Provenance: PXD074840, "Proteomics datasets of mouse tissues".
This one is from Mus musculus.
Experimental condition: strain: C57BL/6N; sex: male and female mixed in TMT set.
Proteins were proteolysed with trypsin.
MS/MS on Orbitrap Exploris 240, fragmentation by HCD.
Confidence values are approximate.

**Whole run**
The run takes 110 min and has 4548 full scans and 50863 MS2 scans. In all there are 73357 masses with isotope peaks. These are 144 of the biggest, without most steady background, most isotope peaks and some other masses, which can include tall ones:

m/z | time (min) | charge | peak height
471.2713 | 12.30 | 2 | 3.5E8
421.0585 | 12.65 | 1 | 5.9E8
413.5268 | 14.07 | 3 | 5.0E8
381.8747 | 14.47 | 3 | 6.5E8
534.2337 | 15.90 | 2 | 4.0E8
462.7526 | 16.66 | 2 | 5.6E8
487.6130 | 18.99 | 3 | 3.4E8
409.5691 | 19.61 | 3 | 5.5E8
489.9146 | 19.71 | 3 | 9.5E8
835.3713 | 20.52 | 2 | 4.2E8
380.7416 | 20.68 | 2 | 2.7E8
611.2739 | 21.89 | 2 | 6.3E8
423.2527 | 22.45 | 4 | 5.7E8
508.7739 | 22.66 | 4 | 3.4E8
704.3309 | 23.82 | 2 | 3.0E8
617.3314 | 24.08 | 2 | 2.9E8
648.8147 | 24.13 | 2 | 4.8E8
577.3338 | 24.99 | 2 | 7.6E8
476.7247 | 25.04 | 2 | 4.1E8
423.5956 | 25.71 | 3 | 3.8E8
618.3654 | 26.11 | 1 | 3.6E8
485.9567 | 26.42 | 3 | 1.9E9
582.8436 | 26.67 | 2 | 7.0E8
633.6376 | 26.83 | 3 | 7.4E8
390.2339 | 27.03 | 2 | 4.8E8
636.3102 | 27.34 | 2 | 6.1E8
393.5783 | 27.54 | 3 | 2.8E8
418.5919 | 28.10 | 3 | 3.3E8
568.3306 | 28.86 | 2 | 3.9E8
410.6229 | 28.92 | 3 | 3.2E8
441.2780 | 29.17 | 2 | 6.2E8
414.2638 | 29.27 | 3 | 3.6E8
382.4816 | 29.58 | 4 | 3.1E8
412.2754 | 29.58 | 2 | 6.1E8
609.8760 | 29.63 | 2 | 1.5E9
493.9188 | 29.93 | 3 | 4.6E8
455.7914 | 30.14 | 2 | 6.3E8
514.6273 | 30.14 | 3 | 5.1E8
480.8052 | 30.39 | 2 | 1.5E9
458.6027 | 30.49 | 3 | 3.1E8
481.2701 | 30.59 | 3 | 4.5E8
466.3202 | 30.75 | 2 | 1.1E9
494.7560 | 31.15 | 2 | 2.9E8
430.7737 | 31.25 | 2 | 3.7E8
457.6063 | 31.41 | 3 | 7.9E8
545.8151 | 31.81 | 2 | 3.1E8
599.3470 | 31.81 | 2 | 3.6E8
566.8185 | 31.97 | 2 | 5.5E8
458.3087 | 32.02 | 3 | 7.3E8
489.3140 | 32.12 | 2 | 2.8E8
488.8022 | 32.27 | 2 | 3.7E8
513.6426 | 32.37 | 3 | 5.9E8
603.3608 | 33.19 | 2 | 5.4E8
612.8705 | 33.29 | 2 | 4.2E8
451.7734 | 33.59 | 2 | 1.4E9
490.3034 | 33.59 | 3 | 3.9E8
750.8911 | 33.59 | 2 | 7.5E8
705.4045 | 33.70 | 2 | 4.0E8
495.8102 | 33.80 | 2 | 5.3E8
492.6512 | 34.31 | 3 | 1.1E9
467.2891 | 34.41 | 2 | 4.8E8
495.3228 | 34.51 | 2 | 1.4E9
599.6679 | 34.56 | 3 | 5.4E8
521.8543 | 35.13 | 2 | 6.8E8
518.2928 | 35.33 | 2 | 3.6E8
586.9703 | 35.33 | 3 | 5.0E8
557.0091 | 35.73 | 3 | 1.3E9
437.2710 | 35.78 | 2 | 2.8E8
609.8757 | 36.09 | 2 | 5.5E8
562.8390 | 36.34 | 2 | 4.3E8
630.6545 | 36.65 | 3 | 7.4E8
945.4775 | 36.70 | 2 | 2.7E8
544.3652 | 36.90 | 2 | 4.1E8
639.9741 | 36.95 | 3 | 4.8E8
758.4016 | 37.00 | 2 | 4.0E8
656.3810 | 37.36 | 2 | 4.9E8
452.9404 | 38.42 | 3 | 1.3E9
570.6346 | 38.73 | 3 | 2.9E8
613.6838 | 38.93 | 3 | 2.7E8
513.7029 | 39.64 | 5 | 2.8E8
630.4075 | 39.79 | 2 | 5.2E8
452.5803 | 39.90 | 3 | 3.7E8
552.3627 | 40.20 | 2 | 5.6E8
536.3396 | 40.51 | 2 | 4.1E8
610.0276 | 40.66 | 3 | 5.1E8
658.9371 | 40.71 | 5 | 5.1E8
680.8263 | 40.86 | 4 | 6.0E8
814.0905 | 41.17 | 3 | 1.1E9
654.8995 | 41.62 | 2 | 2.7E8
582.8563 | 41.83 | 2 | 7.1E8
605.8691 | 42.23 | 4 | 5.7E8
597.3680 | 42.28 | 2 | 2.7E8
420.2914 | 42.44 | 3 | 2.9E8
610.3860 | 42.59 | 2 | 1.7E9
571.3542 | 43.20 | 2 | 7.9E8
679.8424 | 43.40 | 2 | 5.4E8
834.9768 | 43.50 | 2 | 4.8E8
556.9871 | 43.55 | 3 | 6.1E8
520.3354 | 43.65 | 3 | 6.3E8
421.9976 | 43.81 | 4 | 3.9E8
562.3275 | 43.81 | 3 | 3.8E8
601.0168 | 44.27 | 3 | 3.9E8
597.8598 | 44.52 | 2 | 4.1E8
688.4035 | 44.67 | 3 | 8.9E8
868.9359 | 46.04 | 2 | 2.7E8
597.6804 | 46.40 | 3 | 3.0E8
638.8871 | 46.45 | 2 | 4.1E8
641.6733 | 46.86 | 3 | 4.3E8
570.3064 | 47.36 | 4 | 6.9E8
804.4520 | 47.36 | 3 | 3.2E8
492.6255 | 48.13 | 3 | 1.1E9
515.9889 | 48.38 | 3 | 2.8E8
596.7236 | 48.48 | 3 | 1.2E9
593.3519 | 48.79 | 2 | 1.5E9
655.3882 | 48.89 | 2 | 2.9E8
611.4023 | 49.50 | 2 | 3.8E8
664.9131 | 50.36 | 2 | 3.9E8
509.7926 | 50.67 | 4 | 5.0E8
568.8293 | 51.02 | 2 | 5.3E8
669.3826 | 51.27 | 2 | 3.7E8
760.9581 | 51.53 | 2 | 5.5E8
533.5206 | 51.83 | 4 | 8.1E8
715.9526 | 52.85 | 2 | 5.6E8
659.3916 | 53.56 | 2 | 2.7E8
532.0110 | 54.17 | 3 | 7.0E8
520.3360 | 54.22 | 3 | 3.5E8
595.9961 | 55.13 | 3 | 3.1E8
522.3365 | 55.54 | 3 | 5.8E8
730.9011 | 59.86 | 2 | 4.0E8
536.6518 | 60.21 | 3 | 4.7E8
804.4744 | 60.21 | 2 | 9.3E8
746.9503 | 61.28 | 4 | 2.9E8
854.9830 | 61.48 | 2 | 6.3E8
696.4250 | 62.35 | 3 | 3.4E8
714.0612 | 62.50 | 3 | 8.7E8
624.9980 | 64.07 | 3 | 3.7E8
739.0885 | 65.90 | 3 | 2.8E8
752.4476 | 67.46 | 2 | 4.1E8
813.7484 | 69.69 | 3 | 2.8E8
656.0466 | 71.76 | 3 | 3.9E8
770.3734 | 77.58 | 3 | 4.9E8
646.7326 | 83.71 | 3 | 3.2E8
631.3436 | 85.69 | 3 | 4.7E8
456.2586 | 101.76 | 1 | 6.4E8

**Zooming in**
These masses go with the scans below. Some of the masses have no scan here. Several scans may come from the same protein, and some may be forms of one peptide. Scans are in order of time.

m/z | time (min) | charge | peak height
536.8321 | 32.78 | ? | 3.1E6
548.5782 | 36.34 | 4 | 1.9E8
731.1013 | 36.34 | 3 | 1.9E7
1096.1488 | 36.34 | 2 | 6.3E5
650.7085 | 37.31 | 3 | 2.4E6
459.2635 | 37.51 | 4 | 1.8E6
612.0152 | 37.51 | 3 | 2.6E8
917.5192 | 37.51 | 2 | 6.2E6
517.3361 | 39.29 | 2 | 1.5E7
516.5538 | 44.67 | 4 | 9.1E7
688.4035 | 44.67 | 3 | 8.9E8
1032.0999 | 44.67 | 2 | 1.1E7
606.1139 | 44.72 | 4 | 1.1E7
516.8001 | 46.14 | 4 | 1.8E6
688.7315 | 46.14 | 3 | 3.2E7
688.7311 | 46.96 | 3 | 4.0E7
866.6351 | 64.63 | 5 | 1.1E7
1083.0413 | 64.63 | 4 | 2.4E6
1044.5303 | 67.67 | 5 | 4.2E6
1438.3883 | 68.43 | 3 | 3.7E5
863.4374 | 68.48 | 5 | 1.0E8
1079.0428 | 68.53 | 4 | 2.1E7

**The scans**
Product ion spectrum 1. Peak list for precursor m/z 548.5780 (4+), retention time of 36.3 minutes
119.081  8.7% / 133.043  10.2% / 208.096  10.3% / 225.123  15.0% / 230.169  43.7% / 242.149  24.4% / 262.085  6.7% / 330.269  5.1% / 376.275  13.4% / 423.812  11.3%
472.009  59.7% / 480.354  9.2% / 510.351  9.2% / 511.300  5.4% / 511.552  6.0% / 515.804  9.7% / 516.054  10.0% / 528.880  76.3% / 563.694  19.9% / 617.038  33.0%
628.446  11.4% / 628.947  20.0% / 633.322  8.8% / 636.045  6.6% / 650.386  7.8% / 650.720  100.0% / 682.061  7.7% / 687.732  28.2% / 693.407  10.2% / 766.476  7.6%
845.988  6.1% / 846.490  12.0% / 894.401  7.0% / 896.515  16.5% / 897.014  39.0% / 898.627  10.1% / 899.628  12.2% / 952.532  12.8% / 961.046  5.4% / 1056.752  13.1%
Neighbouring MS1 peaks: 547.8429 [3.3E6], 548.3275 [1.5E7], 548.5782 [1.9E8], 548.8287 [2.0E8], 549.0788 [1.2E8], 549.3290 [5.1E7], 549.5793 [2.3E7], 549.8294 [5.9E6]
Top hit: LQTC(cam)C(cam)DK(tmt)PLLK(tmt)K(tmt)
Confidence: 99%
From: Albumin (Alb, P07724)
Peak annotations:
imm(C(cam)): 133.043
b2-NH3: 225.123
cleaved tag: 230.169
b2: 242.149
int. TC(cam): 262.085
y1: 376.275
y3²⁺: 423.812
y6³⁺: 472.009
y4²⁺: 480.354
y7³⁺: 510.351
y5²⁺: 528.880
y8³⁺: 563.694
y9³⁺: 617.038
int. C(cam)DK(tmt): 633.322
y10³⁺: 650.720
y11³⁺: 693.407
y5: 1056.752

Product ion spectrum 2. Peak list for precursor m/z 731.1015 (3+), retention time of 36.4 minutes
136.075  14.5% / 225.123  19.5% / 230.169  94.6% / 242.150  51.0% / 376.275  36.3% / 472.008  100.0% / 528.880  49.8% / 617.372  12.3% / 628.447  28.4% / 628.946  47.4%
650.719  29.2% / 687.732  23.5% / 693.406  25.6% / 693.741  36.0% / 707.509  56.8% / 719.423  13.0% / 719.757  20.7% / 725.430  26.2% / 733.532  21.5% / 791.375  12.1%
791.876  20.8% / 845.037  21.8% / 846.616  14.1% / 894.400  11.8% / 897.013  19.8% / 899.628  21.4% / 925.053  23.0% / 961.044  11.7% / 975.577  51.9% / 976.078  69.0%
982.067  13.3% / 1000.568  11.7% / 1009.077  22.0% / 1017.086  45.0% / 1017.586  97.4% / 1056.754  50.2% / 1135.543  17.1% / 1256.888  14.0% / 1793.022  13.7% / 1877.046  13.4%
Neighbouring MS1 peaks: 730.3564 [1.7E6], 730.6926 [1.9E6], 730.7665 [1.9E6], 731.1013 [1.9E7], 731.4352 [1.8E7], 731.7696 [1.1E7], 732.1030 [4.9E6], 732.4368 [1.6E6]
Same neutral mass as scan 1, at another charge and at about the same time. Recurring here: scan 1's b2, y1, y5, y5²⁺, y10³⁺ and y11³⁺.
Top hit: LQTC(cam)C(cam)DK(tmt)PLLK(tmt)K(tmt)
Confidence: 99%
From: Albumin (Alb, P07724)
Peak annotations:
b2-NH3: 225.123
cleaved tag: 230.169
b2: 242.150
y1: 376.275
y5²⁺: 528.880
y10³⁺: 650.719
y11³⁺: 693.406
y11³⁺ iso1: 693.741
y6²⁺: 707.509
parent-NH3³⁺: 725.430
y2: 733.532
y8²⁺: 845.037
y3: 846.616
y9²⁺: 925.053
y10²⁺: 975.577
y10²⁺ iso1: 976.078
y5: 1056.754
b7: 1135.543

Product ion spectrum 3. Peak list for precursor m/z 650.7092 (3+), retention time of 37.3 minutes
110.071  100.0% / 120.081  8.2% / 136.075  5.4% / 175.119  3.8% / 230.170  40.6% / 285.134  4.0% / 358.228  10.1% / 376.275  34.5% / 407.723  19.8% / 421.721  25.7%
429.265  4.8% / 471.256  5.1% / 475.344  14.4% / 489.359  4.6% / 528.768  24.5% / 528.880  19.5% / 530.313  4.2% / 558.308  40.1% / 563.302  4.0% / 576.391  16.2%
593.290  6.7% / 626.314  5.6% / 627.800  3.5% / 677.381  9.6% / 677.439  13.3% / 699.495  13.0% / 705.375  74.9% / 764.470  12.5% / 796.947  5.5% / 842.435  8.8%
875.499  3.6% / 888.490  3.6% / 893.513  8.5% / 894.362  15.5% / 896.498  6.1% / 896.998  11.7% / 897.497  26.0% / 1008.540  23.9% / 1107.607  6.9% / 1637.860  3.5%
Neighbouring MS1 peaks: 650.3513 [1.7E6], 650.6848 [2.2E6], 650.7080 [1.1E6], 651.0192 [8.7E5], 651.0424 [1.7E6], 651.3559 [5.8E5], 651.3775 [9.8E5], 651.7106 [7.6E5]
Top hit: (tmt)-QTC(cam)C(cam)DK(tmt)PLLK(tmt)
Confidence: 99%
From: Albumin (Alb, P07724)
Peak annotations:
cleaved tag: 230.170
b1: 358.228
y1: 376.275
y2: 489.359
y5²⁺: 528.880
b6²⁺: 626.314
y4: 699.495
y9²⁺: 796.947
b5: 894.362

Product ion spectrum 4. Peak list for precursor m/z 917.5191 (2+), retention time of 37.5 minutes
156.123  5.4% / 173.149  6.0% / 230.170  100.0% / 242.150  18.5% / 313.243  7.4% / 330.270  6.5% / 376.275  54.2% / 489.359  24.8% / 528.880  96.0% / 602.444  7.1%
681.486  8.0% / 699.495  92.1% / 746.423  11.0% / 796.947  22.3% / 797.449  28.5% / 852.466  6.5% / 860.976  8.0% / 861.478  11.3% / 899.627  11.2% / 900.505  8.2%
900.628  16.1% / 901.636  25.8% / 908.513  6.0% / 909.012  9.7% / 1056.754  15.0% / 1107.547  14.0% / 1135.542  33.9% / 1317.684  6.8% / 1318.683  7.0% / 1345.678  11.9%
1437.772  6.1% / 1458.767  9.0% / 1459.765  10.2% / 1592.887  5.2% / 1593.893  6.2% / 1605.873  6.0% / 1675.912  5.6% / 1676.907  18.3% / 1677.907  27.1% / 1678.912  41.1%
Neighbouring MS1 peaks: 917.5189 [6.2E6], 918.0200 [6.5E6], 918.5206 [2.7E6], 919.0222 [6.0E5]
Relative to scan 3, this peptide measures about 116.08 Da lighter. The peaks in common include that scan's y1, y2, y4, y5²⁺ and y9²⁺. Shifted by that mass: scan 3's b1 to 242.150 (b2 here).
Top hit: LQTC(cam)C(cam)DK(tmt)PLLK(tmt)
Confidence: 99%
From: Albumin (Alb, P07724)
Peak annotations:
cleaved tag: 230.170
b2: 242.150
y1: 376.275
y2: 489.359
y5²⁺: 528.880
y3: 602.444
y4-H2O: 681.486
y4: 699.495
y8²⁺: 746.423
y9²⁺: 796.947
y9²⁺ iso1: 797.449
y10-NH3²⁺: 852.466
y10²⁺: 860.976
y10²⁺ iso1: 861.478
parent-H2O²⁺: 908.513
parent-NH3²⁺: 909.012
y5: 1056.754
a7: 1107.547
b7: 1135.542
a9: 1317.684
a9 iso1: 1318.683
b9: 1345.678
b10: 1458.767
b10 iso1: 1459.765
y9: 1592.887
y9 iso1: 1593.893

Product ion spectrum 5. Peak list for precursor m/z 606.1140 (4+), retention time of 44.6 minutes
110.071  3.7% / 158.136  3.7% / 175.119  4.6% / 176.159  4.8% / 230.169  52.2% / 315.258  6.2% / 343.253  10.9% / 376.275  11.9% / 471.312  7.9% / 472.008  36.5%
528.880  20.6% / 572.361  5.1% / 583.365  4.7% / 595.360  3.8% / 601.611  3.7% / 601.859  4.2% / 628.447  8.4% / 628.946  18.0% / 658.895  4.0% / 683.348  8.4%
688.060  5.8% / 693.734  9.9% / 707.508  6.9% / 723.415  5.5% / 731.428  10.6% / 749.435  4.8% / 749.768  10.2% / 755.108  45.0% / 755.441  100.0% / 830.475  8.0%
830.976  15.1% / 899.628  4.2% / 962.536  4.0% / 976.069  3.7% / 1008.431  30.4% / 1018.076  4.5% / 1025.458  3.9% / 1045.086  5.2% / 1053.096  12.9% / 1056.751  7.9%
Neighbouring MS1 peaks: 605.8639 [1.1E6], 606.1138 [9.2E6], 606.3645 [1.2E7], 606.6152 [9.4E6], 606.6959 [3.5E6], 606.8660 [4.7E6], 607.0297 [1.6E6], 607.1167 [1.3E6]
Top hit: no confident match

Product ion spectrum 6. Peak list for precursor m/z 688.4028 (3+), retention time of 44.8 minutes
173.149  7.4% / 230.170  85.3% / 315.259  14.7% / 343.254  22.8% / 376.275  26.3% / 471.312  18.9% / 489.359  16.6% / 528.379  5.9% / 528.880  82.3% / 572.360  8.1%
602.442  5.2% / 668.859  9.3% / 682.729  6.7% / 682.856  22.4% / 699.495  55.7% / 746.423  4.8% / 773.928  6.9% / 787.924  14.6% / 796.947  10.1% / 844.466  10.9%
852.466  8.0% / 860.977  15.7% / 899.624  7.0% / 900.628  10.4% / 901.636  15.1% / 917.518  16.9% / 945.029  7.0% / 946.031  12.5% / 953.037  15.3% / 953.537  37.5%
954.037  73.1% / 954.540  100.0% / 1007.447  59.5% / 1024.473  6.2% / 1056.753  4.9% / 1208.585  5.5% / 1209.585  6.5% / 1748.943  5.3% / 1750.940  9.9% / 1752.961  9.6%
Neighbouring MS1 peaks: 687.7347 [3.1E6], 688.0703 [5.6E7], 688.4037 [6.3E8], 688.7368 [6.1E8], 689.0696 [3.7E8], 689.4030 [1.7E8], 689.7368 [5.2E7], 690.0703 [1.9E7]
Compared with scan 4, the neutral mass is about 229.16 Da heavier. Shared peaks include that scan's y2, y3, y4, y5, y5²⁺, y8²⁺, y9²⁺ and y10²⁺. Shifted by that mass: scan 4's b2 to 471.312.
Top hit: (tmt)-LQTC(cam)C(cam)DK(tmt)PLLK(tmt)
Confidence: 99%
From: Albumin (Alb, P07724)
Peak annotations:
cleaved tag: 230.170
a1: 315.259
b1: 343.254
y1: 376.275
b2: 471.312
y2: 489.359
y5²⁺: 528.880
b3: 572.360
y3: 602.442
parent-NH3³⁺: 682.729
b7²⁺: 682.856
y4: 699.495
y8²⁺: 746.423
b9²⁺: 787.924
y9²⁺: 796.947
b10²⁺: 844.466
y10-NH3²⁺: 852.466
y10²⁺: 860.977
b6: 1007.447
y5: 1056.753

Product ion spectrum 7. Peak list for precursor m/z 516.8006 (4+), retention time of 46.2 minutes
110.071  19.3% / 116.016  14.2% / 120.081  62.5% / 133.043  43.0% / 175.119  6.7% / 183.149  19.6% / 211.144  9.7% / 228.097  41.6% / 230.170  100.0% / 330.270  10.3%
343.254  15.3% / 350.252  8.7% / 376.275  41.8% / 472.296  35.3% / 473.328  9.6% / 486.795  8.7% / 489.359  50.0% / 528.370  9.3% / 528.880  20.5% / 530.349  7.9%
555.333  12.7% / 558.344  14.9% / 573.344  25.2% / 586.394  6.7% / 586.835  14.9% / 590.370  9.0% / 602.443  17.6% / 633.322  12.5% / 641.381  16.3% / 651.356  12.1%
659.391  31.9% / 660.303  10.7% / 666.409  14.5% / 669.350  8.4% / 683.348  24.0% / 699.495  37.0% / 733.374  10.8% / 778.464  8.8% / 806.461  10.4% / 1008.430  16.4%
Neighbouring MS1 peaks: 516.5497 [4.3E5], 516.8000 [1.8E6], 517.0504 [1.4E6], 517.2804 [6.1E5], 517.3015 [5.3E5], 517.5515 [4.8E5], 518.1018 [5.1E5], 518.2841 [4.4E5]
Relative to scan 6, this peptide measures about 0.99 Da heavier. Recurring here: that scan's b1, y1, y2, y3, y4 and y5²⁺. Shifted by that mass, divided by the ion's charge: that scan's b2 to 472.296, b3 to 573.344, b6 to 1008.430, b7²⁺ to 683.348.
Top hit: (tmt)-LQ(deam)TC(cam)C(cam)DK(tmt)PLLK(tmt)
Confidence: 99%
From: Albumin (Alb, P07724)
Peak annotations:
imm(C(cam)): 133.043
cleaved tag: 230.170
b1: 343.254
y4²⁺: 350.252
y1: 376.275
b2: 472.296
y2: 489.359
y5²⁺: 528.880
b3-H2O: 555.333
b3: 573.344
y6²⁺: 586.394
y3: 602.443
int. C(cam)DK(tmt): 633.322
y7²⁺: 666.409
b7²⁺: 683.348
y4: 699.495
b4: 733.374
b6: 1008.430

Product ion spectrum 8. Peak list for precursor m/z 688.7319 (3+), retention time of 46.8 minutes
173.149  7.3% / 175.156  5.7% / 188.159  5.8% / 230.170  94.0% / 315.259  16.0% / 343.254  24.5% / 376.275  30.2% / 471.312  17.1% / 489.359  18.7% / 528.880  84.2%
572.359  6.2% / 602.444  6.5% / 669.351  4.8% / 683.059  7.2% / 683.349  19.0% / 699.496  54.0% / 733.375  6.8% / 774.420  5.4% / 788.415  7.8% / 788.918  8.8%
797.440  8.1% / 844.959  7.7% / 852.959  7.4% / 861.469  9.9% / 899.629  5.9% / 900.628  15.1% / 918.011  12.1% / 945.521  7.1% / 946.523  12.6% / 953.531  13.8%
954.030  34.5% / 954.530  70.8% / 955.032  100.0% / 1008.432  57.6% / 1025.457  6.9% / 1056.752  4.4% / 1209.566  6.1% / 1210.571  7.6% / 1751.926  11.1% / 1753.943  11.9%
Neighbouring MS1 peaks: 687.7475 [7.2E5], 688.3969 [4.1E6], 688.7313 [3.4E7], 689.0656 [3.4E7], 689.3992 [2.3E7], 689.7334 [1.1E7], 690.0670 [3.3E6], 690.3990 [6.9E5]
Same neutral mass and time as scan 7, whose b4, b6, b7²⁺, y2, y3, y4 and y5²⁺ recur. So it is probably the same peptide, though this scan can't settle it alone.
Top hit: not identified

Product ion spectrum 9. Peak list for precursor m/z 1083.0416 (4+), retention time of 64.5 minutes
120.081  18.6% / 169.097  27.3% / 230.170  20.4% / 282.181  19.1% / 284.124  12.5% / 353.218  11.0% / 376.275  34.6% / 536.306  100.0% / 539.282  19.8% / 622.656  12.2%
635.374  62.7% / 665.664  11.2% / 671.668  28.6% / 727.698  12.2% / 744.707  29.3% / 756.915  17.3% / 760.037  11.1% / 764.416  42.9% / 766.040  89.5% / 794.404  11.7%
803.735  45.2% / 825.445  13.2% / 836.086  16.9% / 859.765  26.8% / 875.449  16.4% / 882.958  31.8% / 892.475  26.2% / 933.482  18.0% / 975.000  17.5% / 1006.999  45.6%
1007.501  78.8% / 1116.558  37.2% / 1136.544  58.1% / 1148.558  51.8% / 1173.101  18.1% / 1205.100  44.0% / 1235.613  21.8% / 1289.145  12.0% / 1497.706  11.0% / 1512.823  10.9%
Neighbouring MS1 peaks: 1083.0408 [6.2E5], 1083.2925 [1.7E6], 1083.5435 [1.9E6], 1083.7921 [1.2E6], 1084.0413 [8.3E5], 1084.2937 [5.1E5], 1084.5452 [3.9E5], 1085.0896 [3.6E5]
Top hit: (tmt)-K(tmt)AHC(cam)LSEVEHDTM(ox)PADLPAIAADFVEDQEVC(cam)K(tmt)
Confidence: 99%
From: Albumin (Alb, P07724)
Peak annotations:
imm(F): 120.081
int. PA: 169.097
cleaved tag: 230.170
int. LPA: 282.181
int. PAD: 284.124
int. PAIA: 353.218
y1: 376.275
y2: 536.306
int. PAIAAD: 539.282
b12³⁺: 622.656
y3: 635.374
b13³⁺: 671.668
b15³⁺: 727.698
b9²⁺: 756.915
y4: 764.416
b16³⁺: 766.040
b17³⁺: 803.735
b10²⁺: 825.445
b18³⁺: 836.086
b19³⁺: 859.765
y5-NH3: 875.449
b11²⁺: 882.958
y5: 892.475
b12²⁺: 933.482
b13²⁺: 1006.999
y6: 1007.501
y7: 1136.544
b16²⁺: 1148.558
b17²⁺: 1205.100
y8: 1235.613
b19²⁺: 1289.145
y10: 1497.706
b9: 1512.823

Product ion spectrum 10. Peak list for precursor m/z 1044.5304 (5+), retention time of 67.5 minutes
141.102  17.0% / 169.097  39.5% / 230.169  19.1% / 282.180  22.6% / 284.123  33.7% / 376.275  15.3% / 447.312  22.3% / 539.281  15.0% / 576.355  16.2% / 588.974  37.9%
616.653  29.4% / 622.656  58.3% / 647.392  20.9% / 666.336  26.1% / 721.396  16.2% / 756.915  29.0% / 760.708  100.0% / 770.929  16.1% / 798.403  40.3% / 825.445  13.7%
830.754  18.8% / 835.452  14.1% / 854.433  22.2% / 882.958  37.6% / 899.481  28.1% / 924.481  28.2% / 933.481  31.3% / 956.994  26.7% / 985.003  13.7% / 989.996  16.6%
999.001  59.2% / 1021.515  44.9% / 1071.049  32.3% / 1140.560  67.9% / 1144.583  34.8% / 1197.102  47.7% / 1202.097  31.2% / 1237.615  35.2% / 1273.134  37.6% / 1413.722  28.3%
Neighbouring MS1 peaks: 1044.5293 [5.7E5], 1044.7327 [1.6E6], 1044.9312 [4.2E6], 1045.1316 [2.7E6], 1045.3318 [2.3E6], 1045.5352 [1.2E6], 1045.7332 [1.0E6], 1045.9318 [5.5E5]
Compared with scan 9, this peptide measures about 889.48 Da heavier. Shared peaks include scan 9's b9²⁺, b10²⁺, b11²⁺, b12²⁺, b12³⁺ and y1.
Top hit: (tmt)-K(tmt)AHC(cam)LSEVEHDTMPADLPAIAADFVEDQEVC(cam)K(tmt)NYAEAK(tmt)
Confidence: 99%
From: Albumin (Alb, P07724)
Peak annotations:
int. PA-CO: 141.102
int. PA: 169.097
cleaved tag: 230.169
int. LPA: 282.180
int. PAD: 284.123
y1: 376.275
y2: 447.312
int. PAIAAD: 539.281
y3: 576.355
b11³⁺: 588.974
b12³⁺: 622.656
y4: 647.392
b13³⁺: 666.336
y8²⁺: 721.396
b9²⁺: 756.915
b16³⁺: 760.708
y9²⁺: 770.929
b17³⁺: 798.403
b10²⁺: 825.445
b18³⁺: 830.754
y10²⁺: 835.452
b19³⁺: 854.433
b11²⁺: 882.958
y11²⁺: 899.481
b12²⁺: 933.481
y12²⁺: 956.994
b13-H2O²⁺: 989.996
b13²⁺: 999.001
y13²⁺: 1021.515
y14²⁺: 1071.049
b16²⁺: 1140.560
y15²⁺: 1144.583
b17²⁺: 1197.102
y16²⁺: 1202.097
y17²⁺: 1237.615
y18²⁺: 1273.134
y21²⁺: 1413.722

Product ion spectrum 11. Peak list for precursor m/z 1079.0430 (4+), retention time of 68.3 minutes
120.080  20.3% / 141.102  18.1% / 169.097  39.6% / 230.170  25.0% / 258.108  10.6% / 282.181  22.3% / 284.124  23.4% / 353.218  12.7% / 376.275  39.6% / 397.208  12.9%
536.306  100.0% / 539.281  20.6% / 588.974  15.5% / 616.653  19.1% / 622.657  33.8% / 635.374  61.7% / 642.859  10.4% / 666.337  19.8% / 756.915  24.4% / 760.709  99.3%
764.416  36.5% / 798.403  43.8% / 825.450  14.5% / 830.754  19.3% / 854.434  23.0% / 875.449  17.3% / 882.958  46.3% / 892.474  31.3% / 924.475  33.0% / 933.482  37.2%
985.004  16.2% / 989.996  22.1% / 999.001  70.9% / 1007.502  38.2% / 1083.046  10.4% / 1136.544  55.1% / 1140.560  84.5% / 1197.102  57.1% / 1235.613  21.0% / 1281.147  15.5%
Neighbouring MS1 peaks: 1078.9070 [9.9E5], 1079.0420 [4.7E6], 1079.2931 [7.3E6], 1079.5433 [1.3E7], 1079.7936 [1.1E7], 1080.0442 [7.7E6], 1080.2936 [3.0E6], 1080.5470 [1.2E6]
Relative to scan 9, the neutral mass is about 15.99 Da lighter. Shared peaks include that scan's y1, y2, y3, y4, y5, y6, y7 and y8. Moved by the same mass, divided by the ion's charge: scan 9's b13²⁺ to 999.001, b13³⁺ to 666.337, b16²⁺ to 1140.560, b16³⁺ to 760.709, b17²⁺ to 1197.102.
Top hit: (tmt)-K(tmt)AHC(cam)LSEVEHDTMPADLPAIAADFVEDQEVC(cam)K(tmt)
Confidence: 99%
From: Albumin (Alb, P07724)
Peak annotations:
imm(F): 120.080
int. PA-CO: 141.102
int. PA: 169.097
cleaved tag: 230.170
int. QE: 258.108
int. LPA: 282.181
int. PAD: 284.124
int. PAIA: 353.218
y1: 376.275
int. PADL: 397.208
y2: 536.306
int. PAIAAD: 539.281
b11³⁺: 588.974
b12³⁺: 622.657
y3: 635.374
b7²⁺: 642.859
b13³⁺: 666.337
b9²⁺: 756.915
b16³⁺: 760.709
y4: 764.416
b17³⁺: 798.403
b10²⁺: 825.450
b18³⁺: 830.754
b19³⁺: 854.434
y5-NH3: 875.449
b11²⁺: 882.958
y5: 892.474
b12-H2O²⁺: 924.475
b12²⁺: 933.482
b13-H2O²⁺: 989.996
b13²⁺: 999.001
y6: 1007.502
b15²⁺: 1083.046
y7: 1136.544
b16²⁺: 1140.560
b17²⁺: 1197.102
y8: 1235.613
b19²⁺: 1281.147

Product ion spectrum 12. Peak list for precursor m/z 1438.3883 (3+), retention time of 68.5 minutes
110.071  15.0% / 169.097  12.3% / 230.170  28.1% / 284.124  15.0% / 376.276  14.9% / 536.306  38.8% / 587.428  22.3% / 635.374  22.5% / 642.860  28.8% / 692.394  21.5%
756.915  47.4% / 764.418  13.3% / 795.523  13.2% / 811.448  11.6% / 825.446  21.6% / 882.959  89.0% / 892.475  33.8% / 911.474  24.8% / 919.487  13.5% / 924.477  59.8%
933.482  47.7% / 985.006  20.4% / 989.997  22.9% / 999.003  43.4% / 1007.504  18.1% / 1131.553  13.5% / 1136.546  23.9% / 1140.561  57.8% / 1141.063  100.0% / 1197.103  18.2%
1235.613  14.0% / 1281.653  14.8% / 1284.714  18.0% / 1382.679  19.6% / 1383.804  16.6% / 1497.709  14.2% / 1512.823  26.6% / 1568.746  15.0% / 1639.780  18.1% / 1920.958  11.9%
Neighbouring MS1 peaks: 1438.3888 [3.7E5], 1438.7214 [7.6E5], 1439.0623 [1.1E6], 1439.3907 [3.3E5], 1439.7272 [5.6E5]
The same neutral mass as scan 11, at another charge and at about the same time. Shared peaks include scan 11's y1, y2, y3, y4, y5, y6, y7 and y8.
Top hit: (tmt)-K(tmt)AHC(cam)LSEVEHDTMPADLPAIAADFVEDQEVC(cam)K(tmt)
Confidence: 99%
From: Albumin (Alb, P07724)
Peak annotations:
imm(H): 110.071
int. PA: 169.097
cleaved tag: 230.170
int. PAD: 284.124
y1: 376.276
y2: 536.306
b1: 587.428
y3: 635.374
b7²⁺: 642.860
b8²⁺: 692.394
b9²⁺: 756.915
y4: 764.418
b3: 795.523
b10²⁺: 825.446
b11²⁺: 882.959
y5: 892.475
b12-H2O²⁺: 924.477
b12²⁺: 933.482
b13-H2O²⁺: 989.997
b13²⁺: 999.003
y6: 1007.504
b16-H2O²⁺: 1131.553
y7: 1136.546
b16²⁺: 1140.561
b16²⁺ iso1: 1141.063
b17²⁺: 1197.103
y8: 1235.613
b7: 1284.714
y9: 1382.679
y10: 1497.709
b9: 1512.823
y11: 1568.746
y12: 1639.780
y15: 1920.958

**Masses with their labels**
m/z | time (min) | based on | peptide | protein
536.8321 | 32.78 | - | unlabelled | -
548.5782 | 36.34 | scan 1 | LQTC(cam)C(cam)DK(tmt)PLLK(tmt)K(tmt) | Alb
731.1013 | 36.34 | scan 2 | LQTC(cam)C(cam)DK(tmt)PLLK(tmt)K(tmt) | Alb
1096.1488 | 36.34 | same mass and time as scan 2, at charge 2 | LQTC(cam)C(cam)DK(tmt)PLLK(tmt)K(tmt) | Alb
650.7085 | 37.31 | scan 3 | (tmt)-QTC(cam)C(cam)DK(tmt)PLLK(tmt) | Alb
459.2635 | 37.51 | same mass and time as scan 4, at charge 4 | LQTC(cam)C(cam)DK(tmt)PLLK(tmt) | Alb
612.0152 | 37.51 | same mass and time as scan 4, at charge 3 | LQTC(cam)C(cam)DK(tmt)PLLK(tmt) | Alb
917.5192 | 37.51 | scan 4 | LQTC(cam)C(cam)DK(tmt)PLLK(tmt) | Alb
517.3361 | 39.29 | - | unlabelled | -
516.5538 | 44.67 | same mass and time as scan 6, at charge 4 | (tmt)-LQTC(cam)C(cam)DK(tmt)PLLK(tmt) | Alb
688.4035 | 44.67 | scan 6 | (tmt)-LQTC(cam)C(cam)DK(tmt)PLLK(tmt) | Alb
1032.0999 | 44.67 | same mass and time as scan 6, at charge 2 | (tmt)-LQTC(cam)C(cam)DK(tmt)PLLK(tmt) | Alb
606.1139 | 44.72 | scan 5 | unlabelled | -
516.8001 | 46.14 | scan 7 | (tmt)-LQ(deam)TC(cam)C(cam)DK(tmt)PLLK(tmt) | Alb
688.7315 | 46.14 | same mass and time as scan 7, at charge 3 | (tmt)-LQ(deam)TC(cam)C(cam)DK(tmt)PLLK(tmt) | Alb
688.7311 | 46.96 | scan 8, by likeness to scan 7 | (tmt)-LQ(deam)TC(cam)C(cam)DK(tmt)PLLK(tmt) | Alb
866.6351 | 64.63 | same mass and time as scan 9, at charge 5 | (tmt)-K(tmt)AHC(cam)LSEVEHDTM(ox)PADLPAIAADFVEDQEVC(cam)K(tmt) | Alb
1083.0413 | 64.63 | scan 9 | (tmt)-K(tmt)AHC(cam)LSEVEHDTM(ox)PADLPAIAADFVEDQEVC(cam)K(tmt) | Alb
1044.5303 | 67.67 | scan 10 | (tmt)-K(tmt)AHC(cam)LSEVEHDTMPADLPAIAADFVEDQEVC(cam)K(tmt)NYAEAK(tmt) | Alb
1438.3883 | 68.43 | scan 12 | (tmt)-K(tmt)AHC(cam)LSEVEHDTMPADLPAIAADFVEDQEVC(cam)K(tmt) | Alb
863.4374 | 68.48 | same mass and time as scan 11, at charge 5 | (tmt)-K(tmt)AHC(cam)LSEVEHDTMPADLPAIAADFVEDQEVC(cam)K(tmt) | Alb
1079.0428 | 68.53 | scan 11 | (tmt)-K(tmt)AHC(cam)LSEVEHDTMPADLPAIAADFVEDQEVC(cam)K(tmt) | Alb

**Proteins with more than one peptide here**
- Scans 1, 2, 3, 4, 6, 7, 9, 10, 11 and 12: 5 peptides of Albumin (Alb, P07724). These scans cover residues 299-347 of its 608 residues.